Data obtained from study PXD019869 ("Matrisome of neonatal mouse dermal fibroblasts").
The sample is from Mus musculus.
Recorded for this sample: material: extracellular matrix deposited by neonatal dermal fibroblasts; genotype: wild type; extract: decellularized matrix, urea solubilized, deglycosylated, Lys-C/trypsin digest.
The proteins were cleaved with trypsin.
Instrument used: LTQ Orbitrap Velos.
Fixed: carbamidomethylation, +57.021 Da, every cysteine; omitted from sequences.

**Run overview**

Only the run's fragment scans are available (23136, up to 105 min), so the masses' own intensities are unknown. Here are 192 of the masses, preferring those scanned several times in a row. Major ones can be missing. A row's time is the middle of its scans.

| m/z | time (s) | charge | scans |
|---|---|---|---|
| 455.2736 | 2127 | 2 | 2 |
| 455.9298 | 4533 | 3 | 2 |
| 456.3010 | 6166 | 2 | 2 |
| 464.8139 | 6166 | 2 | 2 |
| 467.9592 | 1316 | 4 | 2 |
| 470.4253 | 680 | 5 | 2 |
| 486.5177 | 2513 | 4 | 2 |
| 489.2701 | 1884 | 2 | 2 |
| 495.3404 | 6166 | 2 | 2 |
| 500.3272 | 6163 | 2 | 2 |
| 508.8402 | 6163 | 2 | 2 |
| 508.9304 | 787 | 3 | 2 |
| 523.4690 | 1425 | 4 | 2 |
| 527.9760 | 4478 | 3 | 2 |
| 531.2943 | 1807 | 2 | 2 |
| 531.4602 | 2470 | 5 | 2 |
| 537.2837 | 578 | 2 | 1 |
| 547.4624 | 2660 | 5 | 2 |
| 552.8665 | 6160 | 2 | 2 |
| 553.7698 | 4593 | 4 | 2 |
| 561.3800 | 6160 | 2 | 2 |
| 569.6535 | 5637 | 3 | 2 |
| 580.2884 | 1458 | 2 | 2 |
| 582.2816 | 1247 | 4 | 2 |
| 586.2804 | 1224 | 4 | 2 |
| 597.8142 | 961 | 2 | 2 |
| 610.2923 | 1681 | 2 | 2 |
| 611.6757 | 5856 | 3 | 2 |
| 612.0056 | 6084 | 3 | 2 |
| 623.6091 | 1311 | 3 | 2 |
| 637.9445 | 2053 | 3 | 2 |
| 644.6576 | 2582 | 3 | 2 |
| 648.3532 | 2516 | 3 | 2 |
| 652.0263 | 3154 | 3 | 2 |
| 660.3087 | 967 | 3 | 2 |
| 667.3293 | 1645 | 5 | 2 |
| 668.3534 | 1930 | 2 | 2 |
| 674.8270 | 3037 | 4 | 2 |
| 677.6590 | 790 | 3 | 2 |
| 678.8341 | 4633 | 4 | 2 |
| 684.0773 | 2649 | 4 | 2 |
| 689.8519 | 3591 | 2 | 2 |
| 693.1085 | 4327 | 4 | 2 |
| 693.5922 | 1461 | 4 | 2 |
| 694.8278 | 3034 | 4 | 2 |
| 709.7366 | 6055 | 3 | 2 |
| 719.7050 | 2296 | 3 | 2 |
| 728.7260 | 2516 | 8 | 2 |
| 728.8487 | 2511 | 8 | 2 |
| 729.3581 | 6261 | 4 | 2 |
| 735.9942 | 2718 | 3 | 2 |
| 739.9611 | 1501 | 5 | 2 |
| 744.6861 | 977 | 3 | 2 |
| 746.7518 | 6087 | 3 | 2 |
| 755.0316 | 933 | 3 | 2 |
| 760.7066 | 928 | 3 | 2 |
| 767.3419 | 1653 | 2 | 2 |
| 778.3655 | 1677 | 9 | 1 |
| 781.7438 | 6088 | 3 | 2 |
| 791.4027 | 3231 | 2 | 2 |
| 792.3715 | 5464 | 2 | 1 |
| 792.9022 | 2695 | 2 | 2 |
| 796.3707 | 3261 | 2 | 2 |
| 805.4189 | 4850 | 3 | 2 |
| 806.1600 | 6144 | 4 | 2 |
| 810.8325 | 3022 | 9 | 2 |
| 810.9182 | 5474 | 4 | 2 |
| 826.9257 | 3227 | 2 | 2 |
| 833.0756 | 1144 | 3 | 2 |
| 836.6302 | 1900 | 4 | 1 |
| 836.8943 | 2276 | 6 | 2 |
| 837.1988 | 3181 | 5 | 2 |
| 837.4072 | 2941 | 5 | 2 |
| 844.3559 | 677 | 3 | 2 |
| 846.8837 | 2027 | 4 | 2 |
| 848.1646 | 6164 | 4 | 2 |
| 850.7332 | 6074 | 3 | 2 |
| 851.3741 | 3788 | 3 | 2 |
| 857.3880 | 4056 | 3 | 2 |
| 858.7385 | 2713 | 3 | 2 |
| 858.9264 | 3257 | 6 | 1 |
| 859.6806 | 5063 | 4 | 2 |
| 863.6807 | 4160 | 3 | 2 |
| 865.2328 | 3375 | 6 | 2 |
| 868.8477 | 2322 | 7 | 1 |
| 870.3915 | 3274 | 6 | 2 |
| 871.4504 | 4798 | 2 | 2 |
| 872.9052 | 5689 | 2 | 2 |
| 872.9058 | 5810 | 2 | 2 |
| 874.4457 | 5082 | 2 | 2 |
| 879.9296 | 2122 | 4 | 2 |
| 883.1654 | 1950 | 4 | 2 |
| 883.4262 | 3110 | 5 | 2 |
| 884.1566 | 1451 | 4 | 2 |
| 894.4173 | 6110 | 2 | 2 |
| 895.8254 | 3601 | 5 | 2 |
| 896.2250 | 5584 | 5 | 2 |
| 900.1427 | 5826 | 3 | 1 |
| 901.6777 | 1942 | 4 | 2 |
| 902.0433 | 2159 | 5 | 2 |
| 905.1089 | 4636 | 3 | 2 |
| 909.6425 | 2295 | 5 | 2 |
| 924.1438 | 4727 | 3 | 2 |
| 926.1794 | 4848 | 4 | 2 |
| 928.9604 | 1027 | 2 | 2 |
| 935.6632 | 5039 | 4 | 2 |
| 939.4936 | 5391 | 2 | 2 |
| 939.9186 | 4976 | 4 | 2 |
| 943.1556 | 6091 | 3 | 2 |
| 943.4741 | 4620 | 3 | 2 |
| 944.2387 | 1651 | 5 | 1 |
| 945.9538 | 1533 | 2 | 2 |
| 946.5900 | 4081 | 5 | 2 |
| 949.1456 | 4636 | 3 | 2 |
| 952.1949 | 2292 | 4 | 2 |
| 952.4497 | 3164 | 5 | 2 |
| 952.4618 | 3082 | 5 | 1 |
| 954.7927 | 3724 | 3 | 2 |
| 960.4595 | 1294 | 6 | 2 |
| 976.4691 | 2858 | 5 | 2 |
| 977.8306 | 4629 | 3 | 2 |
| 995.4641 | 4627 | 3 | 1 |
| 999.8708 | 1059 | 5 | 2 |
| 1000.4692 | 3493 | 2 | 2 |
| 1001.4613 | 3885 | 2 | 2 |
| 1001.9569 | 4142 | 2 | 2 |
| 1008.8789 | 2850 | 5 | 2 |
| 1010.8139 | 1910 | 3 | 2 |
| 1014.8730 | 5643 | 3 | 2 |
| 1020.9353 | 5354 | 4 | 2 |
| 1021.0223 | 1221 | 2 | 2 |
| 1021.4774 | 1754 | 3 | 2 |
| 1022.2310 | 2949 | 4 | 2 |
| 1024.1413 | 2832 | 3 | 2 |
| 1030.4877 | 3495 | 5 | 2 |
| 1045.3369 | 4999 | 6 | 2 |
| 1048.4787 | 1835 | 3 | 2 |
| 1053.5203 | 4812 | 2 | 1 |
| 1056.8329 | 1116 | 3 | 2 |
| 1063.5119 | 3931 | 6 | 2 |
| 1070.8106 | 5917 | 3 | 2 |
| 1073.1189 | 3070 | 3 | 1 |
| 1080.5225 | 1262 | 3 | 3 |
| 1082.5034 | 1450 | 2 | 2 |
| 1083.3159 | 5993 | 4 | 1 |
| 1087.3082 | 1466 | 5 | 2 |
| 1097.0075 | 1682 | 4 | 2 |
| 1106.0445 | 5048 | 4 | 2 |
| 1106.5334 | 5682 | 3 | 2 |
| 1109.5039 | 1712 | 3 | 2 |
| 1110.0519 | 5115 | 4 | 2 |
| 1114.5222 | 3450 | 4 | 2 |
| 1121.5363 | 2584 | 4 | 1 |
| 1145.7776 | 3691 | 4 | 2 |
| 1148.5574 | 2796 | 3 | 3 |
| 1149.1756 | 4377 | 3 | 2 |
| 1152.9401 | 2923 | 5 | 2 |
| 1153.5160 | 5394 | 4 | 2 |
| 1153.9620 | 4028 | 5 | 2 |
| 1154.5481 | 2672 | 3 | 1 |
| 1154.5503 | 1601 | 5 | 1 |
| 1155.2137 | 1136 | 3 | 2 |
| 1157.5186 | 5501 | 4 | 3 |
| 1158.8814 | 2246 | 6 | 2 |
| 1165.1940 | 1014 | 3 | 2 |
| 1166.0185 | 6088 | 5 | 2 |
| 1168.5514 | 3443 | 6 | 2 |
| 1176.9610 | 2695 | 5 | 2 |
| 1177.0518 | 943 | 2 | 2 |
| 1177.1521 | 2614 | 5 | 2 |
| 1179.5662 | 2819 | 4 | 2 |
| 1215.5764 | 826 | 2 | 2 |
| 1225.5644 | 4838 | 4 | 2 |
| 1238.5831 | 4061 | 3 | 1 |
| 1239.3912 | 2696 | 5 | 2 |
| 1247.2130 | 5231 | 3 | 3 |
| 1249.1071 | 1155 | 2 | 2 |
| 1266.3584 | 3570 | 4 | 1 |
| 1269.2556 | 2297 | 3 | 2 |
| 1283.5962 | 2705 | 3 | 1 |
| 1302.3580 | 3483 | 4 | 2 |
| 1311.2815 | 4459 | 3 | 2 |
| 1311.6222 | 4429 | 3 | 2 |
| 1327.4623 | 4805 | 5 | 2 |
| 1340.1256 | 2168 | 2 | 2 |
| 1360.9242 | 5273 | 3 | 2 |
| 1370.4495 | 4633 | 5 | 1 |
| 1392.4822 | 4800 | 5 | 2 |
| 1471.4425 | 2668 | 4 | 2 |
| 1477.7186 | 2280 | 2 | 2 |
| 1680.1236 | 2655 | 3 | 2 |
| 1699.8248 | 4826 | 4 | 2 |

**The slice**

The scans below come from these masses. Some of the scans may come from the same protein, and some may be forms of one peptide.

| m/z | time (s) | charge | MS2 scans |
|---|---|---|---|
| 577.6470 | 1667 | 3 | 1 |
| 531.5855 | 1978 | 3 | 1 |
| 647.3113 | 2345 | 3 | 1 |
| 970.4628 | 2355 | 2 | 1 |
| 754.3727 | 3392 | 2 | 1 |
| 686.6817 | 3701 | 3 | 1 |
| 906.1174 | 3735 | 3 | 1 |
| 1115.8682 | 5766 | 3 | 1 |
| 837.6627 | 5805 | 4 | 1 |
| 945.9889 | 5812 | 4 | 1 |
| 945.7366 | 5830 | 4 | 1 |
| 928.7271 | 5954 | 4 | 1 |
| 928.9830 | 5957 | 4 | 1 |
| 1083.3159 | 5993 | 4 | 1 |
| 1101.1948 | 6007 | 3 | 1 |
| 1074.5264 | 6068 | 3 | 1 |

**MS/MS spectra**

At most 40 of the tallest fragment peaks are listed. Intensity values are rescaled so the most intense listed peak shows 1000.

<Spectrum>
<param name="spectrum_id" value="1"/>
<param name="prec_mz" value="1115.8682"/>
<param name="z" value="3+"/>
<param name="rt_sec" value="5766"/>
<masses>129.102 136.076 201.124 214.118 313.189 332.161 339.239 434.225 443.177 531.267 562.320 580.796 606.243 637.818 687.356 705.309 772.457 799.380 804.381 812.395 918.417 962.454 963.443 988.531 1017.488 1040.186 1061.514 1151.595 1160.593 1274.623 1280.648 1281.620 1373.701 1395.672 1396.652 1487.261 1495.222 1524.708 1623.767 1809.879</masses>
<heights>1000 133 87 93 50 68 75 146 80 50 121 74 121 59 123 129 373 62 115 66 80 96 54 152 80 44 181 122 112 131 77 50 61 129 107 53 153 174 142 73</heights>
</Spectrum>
Best hit: DLKPETDYVVNVYSVVEDEYSEPLKGTEK, probable, 90%
What each peak is:
129.102,y1-H2O
136.076,imm Y
201.124,a2
214.118,int VN
313.189,int VVN
339.239,int LKP
434.225,y4
443.177,int PETD
531.267,b9++
562.320,y5
580.796,b10++
606.243,int PETDY
637.818,b11++
687.356,b12++
705.309,int PETDYV
772.457,y7
799.380,b7
812.395,b14++
962.454,b8
988.531,y9
1061.514,b9
1151.595,y10
1160.593,b10
1274.623,b11
1280.648,y11
1373.701,b12
1395.672,y12
1495.222,y26++
1524.708,y13
1623.767,b14
1809.879,y16

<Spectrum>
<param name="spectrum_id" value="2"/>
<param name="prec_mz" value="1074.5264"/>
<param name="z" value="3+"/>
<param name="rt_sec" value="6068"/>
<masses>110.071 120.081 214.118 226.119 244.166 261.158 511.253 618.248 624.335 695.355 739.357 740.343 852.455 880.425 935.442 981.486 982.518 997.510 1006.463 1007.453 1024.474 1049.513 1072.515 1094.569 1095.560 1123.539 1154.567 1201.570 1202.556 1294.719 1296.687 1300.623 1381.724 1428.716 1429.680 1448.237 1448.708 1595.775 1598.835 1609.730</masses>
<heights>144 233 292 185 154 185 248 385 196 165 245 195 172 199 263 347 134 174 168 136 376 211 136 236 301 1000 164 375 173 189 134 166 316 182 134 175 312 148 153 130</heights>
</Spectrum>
Best hit: FIFNTVGAFDEVNPAGIQ(deam)VSFVQYSDEVK, outside chance, 25%; or FIFNTVGAFDEVN(deam)PAGIQVSFVQYSDEVK, outside chance, 20%; or FIFNTVGAFDEVNPAGIQVSFVQYSDEVK as its M+1 isotope, outside chance, 5%; or FIFN(deam)TVGAFDEVNPAGIQVSFVQYSDEVK, outside chance, 5%
The extra dalton could be deamidation or an isotope peak.
What each peak is under the best match:
120.081,imm F
261.158,b2
740.343,y6
997.510,b9
1201.570,y10
1429.680,y12

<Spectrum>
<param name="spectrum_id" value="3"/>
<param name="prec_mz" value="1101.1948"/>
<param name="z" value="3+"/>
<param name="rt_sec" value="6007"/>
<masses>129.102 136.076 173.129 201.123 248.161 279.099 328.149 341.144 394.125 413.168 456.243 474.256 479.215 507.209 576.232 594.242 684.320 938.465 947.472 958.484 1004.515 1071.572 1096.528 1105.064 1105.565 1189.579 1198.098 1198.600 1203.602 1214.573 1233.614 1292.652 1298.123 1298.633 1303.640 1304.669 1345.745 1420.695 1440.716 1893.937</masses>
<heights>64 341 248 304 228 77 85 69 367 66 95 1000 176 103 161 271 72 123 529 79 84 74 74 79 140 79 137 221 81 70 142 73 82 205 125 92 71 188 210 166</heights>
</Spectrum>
Best hit: SLYDDIEAGETTLPGDAIHTMIENLQPETK, probable, 90%
What each peak is:
129.102,y1-H2O
136.076,imm Y
173.129,a2
201.123,b2
248.161,y2
279.099,int YD
328.149,int PET
341.144,int PGDA
394.125,int YDD
456.243,y4-H2O
474.256,y4
479.215,b4
507.209,int LYDD
576.232,b5-H2O
594.242,b5
938.465,y17-H2O++
947.472,y17++
958.484,y8
1071.572,y9
1105.064,y20++
1105.565,y20++ isotope
1189.579,y22-NH3++
1198.098,y22++
1198.600,y22++ isotope
1233.614,y23++
1298.123,y24++
1298.633,y24++ isotope
1440.716,y12
1893.937,y17

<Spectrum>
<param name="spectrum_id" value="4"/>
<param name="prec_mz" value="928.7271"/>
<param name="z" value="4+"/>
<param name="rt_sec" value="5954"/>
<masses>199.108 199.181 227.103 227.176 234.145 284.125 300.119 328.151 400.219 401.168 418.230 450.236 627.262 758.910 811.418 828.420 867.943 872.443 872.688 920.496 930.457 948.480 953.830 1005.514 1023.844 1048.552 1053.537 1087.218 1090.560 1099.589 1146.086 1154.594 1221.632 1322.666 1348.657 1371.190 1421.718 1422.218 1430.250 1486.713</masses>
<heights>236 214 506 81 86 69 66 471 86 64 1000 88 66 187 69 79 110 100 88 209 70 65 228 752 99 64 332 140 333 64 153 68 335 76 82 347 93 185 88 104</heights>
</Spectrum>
Best hit: LLPETPSDPFAIWQITDRDYRPQVGVIADPSSK, probable, 90%
What each peak is:
199.181,a2
227.176,b2
234.145,y2
284.125,int ADP
300.119,int PSD
328.151,int PET
400.219,y4-H2O
401.168,int TPSD
418.230,y4
627.262,int PETPSD
758.910,y14++
953.830,y25+++
1053.537,y28+++
1087.218,y29+++
1421.718,y25-NH3++
1422.218,y25-NH3++ isotope
1430.250,y25++

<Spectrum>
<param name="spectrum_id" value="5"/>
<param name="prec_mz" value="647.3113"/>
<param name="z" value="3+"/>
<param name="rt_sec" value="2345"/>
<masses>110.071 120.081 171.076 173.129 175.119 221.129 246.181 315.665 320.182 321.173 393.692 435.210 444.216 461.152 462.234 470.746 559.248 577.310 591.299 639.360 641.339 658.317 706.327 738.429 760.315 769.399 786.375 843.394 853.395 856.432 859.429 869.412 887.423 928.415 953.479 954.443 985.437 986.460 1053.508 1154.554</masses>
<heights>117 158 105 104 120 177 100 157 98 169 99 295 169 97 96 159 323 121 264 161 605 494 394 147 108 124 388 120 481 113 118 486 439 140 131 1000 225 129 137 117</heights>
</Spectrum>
Best hit: DTRGEVQTVTFDTDEVK, secure, 99%
What each peak is:
120.081,imm F
246.181,y2
393.692,b7++
435.210,b8-H2O++
444.216,b8++
461.152,int DTDE
559.248,b5
591.299,y5
658.317,b6
706.327,y6
786.375,b7
853.395,y7
859.429,a8
869.412,b8-H2O
887.423,b8
954.443,y8
1053.508,y9
1154.554,y10

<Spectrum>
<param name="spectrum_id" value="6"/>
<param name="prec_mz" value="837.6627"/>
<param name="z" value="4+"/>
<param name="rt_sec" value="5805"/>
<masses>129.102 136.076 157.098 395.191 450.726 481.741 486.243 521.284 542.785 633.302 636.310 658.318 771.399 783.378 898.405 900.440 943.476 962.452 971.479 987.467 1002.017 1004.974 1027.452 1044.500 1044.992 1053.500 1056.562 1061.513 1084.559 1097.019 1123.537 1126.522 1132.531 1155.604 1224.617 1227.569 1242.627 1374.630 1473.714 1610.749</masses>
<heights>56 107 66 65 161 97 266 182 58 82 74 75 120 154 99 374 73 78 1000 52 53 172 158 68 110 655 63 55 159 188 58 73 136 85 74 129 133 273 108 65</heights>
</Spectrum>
Best hit: DAVRSELEAIASPPAETHVFTVEDFDAFQR, secure, 99%
What each peak is:
395.191,int PPAE
450.726,b8++
486.243,b9++
521.284,y4
542.785,b10++
633.302,int PPAETH
636.310,y5
658.318,b6
771.399,b7
783.378,y6
898.405,y7
900.440,b8
971.479,b9
1004.974,y17++
1027.452,y8
1044.500,y18-H2O++
1044.992,y18-NH3++
1053.500,y18++
1056.562,a10
1084.559,b10
1097.019,y19++
1123.537,y20-H2O++
1126.522,y9
1132.531,y20++
1155.604,b11
1227.569,y10
1242.627,b12
1374.630,y11
1473.714,y12
1610.749,y13

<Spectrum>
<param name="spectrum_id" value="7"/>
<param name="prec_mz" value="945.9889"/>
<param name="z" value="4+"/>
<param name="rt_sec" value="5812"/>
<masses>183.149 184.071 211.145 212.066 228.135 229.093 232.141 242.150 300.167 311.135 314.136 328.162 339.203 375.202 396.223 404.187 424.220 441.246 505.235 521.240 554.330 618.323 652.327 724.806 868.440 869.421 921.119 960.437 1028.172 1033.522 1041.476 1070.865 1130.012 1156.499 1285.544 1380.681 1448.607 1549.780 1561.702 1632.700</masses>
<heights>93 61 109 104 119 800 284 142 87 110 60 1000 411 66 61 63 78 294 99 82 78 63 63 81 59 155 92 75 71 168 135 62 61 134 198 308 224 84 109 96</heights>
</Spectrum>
Best hit: NNVILQPLQPDTPYKITVIAIYEDGDGGHLTGN(deam)GR as its M+1 isotope, probable, 90%
What each peak is:
183.149,int PL-CO
211.145,int PL
212.066,b2-NH3
229.093,b2
232.141,y2
242.150,int LQ
300.167,a3
311.135,b3-NH3
314.136,int PDT
328.162,b3
339.203,int LQP
404.187,y4
424.220,b4-NH3
441.246,b4
505.235,y5
521.240,y11++
554.330,b5
618.323,y6
652.327,int PLQPDT
724.806,y14++
869.421,y9
1033.522,y29+++
1041.476,y11
1156.499,y12
1285.544,y13
1380.681,y26++
1448.607,y14
1549.780,y29++
1561.702,y15

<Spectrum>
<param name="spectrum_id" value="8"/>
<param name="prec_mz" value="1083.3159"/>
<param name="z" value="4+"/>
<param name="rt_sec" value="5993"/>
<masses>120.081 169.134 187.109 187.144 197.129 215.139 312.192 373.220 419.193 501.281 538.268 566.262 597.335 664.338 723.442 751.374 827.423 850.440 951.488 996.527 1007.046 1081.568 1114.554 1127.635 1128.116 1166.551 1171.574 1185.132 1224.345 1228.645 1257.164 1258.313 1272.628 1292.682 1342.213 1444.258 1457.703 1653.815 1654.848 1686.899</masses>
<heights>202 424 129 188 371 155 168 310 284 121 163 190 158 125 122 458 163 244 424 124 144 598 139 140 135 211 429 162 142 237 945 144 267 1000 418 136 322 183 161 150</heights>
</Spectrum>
Best hit: TLPVPVVSLNIYDVGPTTMHVQWQPVGGATGYTVSYQPTR as its M+1 isotope, favoured, 80%; or TLPVPVVSLN(deam)IYDVGPTTMHVQWQPVGGATGYTVSYQPTR, outside chance, 5%
The extra dalton could be deamidation or an isotope peak.
What each peak is under the best match:
187.144,a2
197.129,b2-H2O
215.139,b2
312.192,b3
373.220,y3
501.281,y4
664.338,y5
751.374,y6
827.423,y16++
850.440,y7
951.488,y8
1114.554,y9
1171.574,y10
1272.628,y11
1457.703,y14
1653.815,y16

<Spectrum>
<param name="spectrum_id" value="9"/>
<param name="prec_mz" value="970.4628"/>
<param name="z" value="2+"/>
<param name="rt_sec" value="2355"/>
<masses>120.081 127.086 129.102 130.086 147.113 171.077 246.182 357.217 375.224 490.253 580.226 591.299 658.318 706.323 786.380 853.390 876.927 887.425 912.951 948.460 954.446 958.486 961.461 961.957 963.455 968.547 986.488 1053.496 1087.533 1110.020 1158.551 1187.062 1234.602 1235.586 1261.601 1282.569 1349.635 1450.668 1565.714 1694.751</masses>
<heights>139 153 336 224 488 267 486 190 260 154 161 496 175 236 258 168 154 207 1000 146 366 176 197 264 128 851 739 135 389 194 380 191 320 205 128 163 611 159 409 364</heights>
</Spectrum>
Same neutral mass as scan 5, in a different charge state and at about the same time. The peaks in common include scan 5's b7, b8, y2, y5, y6, y7, y8 and y9.
Best hit: DTRGEVQTVTFDTDEVK, secure, 99%
What each peak is:
120.081,imm F
129.102,y1-H2O
130.086,y1-NH3
147.113,y1
246.182,y2
357.217,y3-H2O
375.224,y3
490.253,y4
591.299,y5
658.318,b6
706.323,y6
786.380,b7
853.390,y7
887.425,b8
912.951,y16++
954.446,y8
961.461,precursor-H2O++
961.957,precursor-NH3++
986.488,b9
1053.496,y9
1087.533,b10
1234.602,b11
1349.635,b12
1450.668,b13
1565.714,b14
1694.751,b15

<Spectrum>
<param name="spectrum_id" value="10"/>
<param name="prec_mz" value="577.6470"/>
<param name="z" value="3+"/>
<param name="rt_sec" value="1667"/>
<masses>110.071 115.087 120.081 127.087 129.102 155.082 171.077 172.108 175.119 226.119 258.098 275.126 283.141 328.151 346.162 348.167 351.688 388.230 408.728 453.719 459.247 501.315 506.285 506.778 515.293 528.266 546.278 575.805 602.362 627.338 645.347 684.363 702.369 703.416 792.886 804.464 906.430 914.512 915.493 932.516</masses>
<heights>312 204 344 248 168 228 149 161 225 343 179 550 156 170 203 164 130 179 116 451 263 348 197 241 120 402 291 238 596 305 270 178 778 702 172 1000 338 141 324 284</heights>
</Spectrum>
Best hit: HHALSVGPQTTTLNVR, secure, 99%
What each peak is:
110.071,imm H
127.087,int GP-CO
155.082,int GP
175.119,y1
226.119,int PQ
275.126,b2
283.141,int GPQ
328.151,b3-H2O
346.162,b3
351.688,b7++
388.230,y3
459.247,b4
501.315,y4
506.285,y9-H2O++
506.778,y9-NH3++
515.293,y9++
528.266,b5-H2O
546.278,b5
602.362,y5
627.338,b6-H2O
645.347,b6
684.363,b7-H2O
702.369,b7
703.416,y6
804.464,y7
914.512,y8-H2O
915.493,y8-NH3
932.516,y8

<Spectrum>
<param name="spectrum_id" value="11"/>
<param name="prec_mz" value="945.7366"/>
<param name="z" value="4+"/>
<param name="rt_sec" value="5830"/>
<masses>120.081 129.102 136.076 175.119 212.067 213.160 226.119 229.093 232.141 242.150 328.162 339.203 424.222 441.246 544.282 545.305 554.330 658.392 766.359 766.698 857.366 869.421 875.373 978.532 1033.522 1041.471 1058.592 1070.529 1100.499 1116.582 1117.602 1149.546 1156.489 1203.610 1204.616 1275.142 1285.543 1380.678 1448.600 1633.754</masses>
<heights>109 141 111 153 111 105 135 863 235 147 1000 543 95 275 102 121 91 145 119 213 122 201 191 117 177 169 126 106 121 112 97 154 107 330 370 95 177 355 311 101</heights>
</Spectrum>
Best hit: NNVILQPLQPDTPYKITVIAIYEDGDGGHLTGN(deam)GR, probable, 85%
What each peak is:
136.076,imm Y
175.119,y1
212.067,b2-NH3
213.160,int VI
226.119,int QP
229.093,b2
232.141,y2
242.150,int LQ
328.162,b3
339.203,int LQP
424.222,b4-NH3
441.246,b4
554.330,b5
869.421,y9
1033.522,y29+++
1041.471,y11
1156.489,y12
1285.543,y13
1380.678,y26++
1448.600,y14

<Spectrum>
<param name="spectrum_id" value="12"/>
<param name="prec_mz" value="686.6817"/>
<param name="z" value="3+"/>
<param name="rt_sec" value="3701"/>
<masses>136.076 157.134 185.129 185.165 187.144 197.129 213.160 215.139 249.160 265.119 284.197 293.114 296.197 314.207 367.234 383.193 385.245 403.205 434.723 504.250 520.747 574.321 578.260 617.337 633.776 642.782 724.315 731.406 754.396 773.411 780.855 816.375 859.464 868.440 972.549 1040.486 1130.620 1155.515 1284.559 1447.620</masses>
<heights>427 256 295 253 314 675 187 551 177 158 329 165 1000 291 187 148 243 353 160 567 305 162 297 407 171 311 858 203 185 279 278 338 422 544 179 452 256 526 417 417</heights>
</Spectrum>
Best hit: ITVIAIYEDGDGGHLTGNGR, secure, 99%
What each peak is:
136.076,imm Y
157.134,int IA-CO
185.129,int IA
185.165,int VI-CO
187.144,a2
197.129,b2-H2O
213.160,int VI
215.139,b2
265.119,int YE-CO
284.197,int VIA
293.114,int YE
296.197,b3-H2O
314.207,b3
385.245,int TVIA
403.205,y4
434.723,y9++
504.250,y5
520.747,y11++
578.260,y12++
617.337,y6
633.776,y13-H2O++
642.782,y13++
724.315,y14++
754.396,y7
780.855,y15++
816.375,y16++
868.440,y9
1040.486,y11
1155.515,y12
1284.559,y13
1447.620,y14

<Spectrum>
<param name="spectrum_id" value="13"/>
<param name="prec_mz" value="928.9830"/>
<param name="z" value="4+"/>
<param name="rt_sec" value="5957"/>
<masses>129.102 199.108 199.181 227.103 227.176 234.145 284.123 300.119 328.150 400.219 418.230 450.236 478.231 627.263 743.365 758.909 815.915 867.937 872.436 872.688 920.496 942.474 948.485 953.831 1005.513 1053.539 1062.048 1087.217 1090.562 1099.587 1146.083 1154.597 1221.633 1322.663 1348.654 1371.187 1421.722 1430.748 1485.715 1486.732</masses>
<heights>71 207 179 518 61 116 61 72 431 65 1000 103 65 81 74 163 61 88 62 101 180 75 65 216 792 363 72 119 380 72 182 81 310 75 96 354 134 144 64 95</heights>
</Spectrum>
Best hit: LLPETPSDPFAIWQ(deam)ITDRDYRPQVGVIADPSSK, outside chance, 30%; or LLPETPSDPFAIWQITDRDYRPQVGVIADPSSK as its M+1 isotope, outside chance, 20%
The extra dalton could be deamidation or an isotope peak.
What each peak is under the best match:
129.102,y1-H2O
199.181,a2
227.176,b2
234.145,y2
284.123,int ADP
300.119,int PSD
328.150,int PET
400.219,y4-H2O
418.230,y4
627.263,int PETPSD
758.909,y14++
872.436,y31++++
872.688,y31++++ isotope
1371.187,b23++
1421.722,y25-H2O++
1430.748,y25++

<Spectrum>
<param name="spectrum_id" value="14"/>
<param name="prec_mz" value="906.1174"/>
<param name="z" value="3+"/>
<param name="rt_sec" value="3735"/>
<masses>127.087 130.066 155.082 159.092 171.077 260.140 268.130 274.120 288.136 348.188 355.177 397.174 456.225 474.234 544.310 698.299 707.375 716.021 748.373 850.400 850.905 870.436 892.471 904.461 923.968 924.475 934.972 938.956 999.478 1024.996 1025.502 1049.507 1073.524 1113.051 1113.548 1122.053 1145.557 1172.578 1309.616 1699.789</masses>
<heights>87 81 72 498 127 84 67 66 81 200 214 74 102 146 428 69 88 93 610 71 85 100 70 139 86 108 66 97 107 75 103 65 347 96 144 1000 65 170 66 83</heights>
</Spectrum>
Best hit: VSWTPPSDSVDRYKVEYYPVSGGK, probable, 90%
What each peak is:
159.092,imm W
260.140,int WT-CO
274.120,int SW
288.136,int WT
348.188,y4
355.177,b3-H2O
397.174,int PPSD
456.225,b4-H2O
474.234,b4
544.310,y6
707.375,y7
870.436,y8
999.478,y9
1024.996,y18++
1025.502,y18++ isotope
1073.524,y19++
1113.051,y20-H2O++
1113.548,y20-NH3++
1122.053,y20++
1172.578,y21++
1309.616,b12-H2O

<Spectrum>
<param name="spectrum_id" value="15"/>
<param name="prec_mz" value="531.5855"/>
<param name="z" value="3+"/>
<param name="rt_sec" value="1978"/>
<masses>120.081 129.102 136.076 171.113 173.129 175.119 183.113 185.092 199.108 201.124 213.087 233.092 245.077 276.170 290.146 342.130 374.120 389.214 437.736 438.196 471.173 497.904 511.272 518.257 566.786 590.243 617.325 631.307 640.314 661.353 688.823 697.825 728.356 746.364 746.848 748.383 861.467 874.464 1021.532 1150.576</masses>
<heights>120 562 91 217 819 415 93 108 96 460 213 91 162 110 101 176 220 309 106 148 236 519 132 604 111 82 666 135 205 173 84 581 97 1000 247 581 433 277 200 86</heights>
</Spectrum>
Best hit: TPDEEFKEVEVDR, secure, 99%
What each peak is:
120.081,imm F
171.113,a2
175.119,y1
185.092,int PD-CO
199.108,b2
213.087,int PD
245.077,int DE
276.170,int FK
290.146,y2
342.130,int PDE
374.120,int DEE
389.214,y3
437.736,y7++
471.173,int PDEE
497.904,y12+++
511.272,y8++
518.257,y4
566.786,y9-H2O++
617.325,y5
631.307,y10-H2O++
640.314,y10++
688.823,y11-H2O++
697.825,y11++
728.356,y6-H2O
746.364,y6
874.464,y7
1021.532,y8
1150.576,y9

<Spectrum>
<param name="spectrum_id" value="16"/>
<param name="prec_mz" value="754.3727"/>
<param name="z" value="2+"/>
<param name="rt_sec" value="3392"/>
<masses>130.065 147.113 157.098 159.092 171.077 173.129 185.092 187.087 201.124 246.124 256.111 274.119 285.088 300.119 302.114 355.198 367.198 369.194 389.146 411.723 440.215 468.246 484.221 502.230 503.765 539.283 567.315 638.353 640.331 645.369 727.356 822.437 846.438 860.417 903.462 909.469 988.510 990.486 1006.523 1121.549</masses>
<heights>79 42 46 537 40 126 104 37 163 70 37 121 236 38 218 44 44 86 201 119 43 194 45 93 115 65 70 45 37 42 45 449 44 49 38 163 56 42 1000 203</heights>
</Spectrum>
Best hit: LSWDPSPSAVTGYK, secure, 99%
What each peak is:
147.113,y1
157.098,int PS-CO
159.092,imm W
173.129,a2
185.092,int PS
201.124,b2
246.124,int SW-CO
256.111,int SW-H2O
274.119,int SW
300.119,int DPS
302.114,int WD
355.198,int PSAV
367.198,y3
369.194,b3-H2O
389.146,int SWD
411.723,y8++
440.215,int PSPSA
468.246,y4
484.221,b4-H2O
502.230,b4
503.765,y10++
539.283,int PSPSAV
567.315,y5
638.353,y6
822.437,y8
909.469,y9
988.510,y10-H2O
1006.523,y10
1121.549,y11

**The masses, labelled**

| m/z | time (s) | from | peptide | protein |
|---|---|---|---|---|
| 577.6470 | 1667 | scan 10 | HHALSVGPQTTTLNVR | Col12a1 |
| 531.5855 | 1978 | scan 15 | TPDEEFKEVEVDR | Col12a1 |
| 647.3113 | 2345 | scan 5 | DTRGEVQTVTFDTDEVK | Col12a1 |
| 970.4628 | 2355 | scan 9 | DTRGEVQTVTFDTDEVK | Col12a1 |
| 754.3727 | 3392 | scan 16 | LSWDPSPSAVTGYK | Col12a1 |
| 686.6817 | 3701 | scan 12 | ITVIAIYEDGDGGHLTGNGR | Col12a1 |
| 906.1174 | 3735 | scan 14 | VSWTPPSDSVDRYKVEYYPVSGGK | Col12a1 |
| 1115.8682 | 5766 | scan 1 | DLKPETDYVVNVYSVVEDEYSEPLKGTEK | Col12a1 |
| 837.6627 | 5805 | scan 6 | DAVRSELEAIASPPAETHVFTVEDFDAFQR | Col12a1 |
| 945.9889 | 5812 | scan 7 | NNVILQPLQPDTPYKITVIAIYEDGDGGHLTGN(deam)GR as its M+1 isotope | Col12a1 |
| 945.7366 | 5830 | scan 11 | NNVILQPLQPDTPYKITVIAIYEDGDGGHLTGN(deam)GR | Col12a1 |
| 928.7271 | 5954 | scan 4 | LLPETPSDPFAIWQITDRDYRPQVGVIADPSSK | Col12a1 |
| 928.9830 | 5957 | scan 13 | LLPETPSDPFAIWQ(deam)ITDRDYRPQVGVIADPSSK (only a guess) | Col12a1, if the peptide is right |
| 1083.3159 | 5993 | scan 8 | TLPVPVVSLNIYDVGPTTMHVQWQPVGGATGYTVSYQPTR as its M+1 isotope (uncertain) | Col12a1 |
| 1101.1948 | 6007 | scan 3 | SLYDDIEAGETTLPGDAIHTMIENLQPETK | Col12a1 |
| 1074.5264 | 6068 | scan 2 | FIFNTVGAFDEVNPAGIQ(deam)VSFVQYSDEVK (only a guess) | Col12a1, if the peptide is right |

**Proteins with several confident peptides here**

- Scans 1, 3, 4, 5, 6, 7, 8, 9, 10, 11, 12, 14, 15 and 16: 12 peptides of Collagen alpha-1(XII) chain (Col12a1, Q60847). These scans cover residues 352-365, 377-392, 578-607, 941-970, 1403-1426, 1443-1511, 1602-1614, 2080-2114, 2587-2619 and 2627-2643 of its 3120 residues. Scans 2 and 13 may belong here too.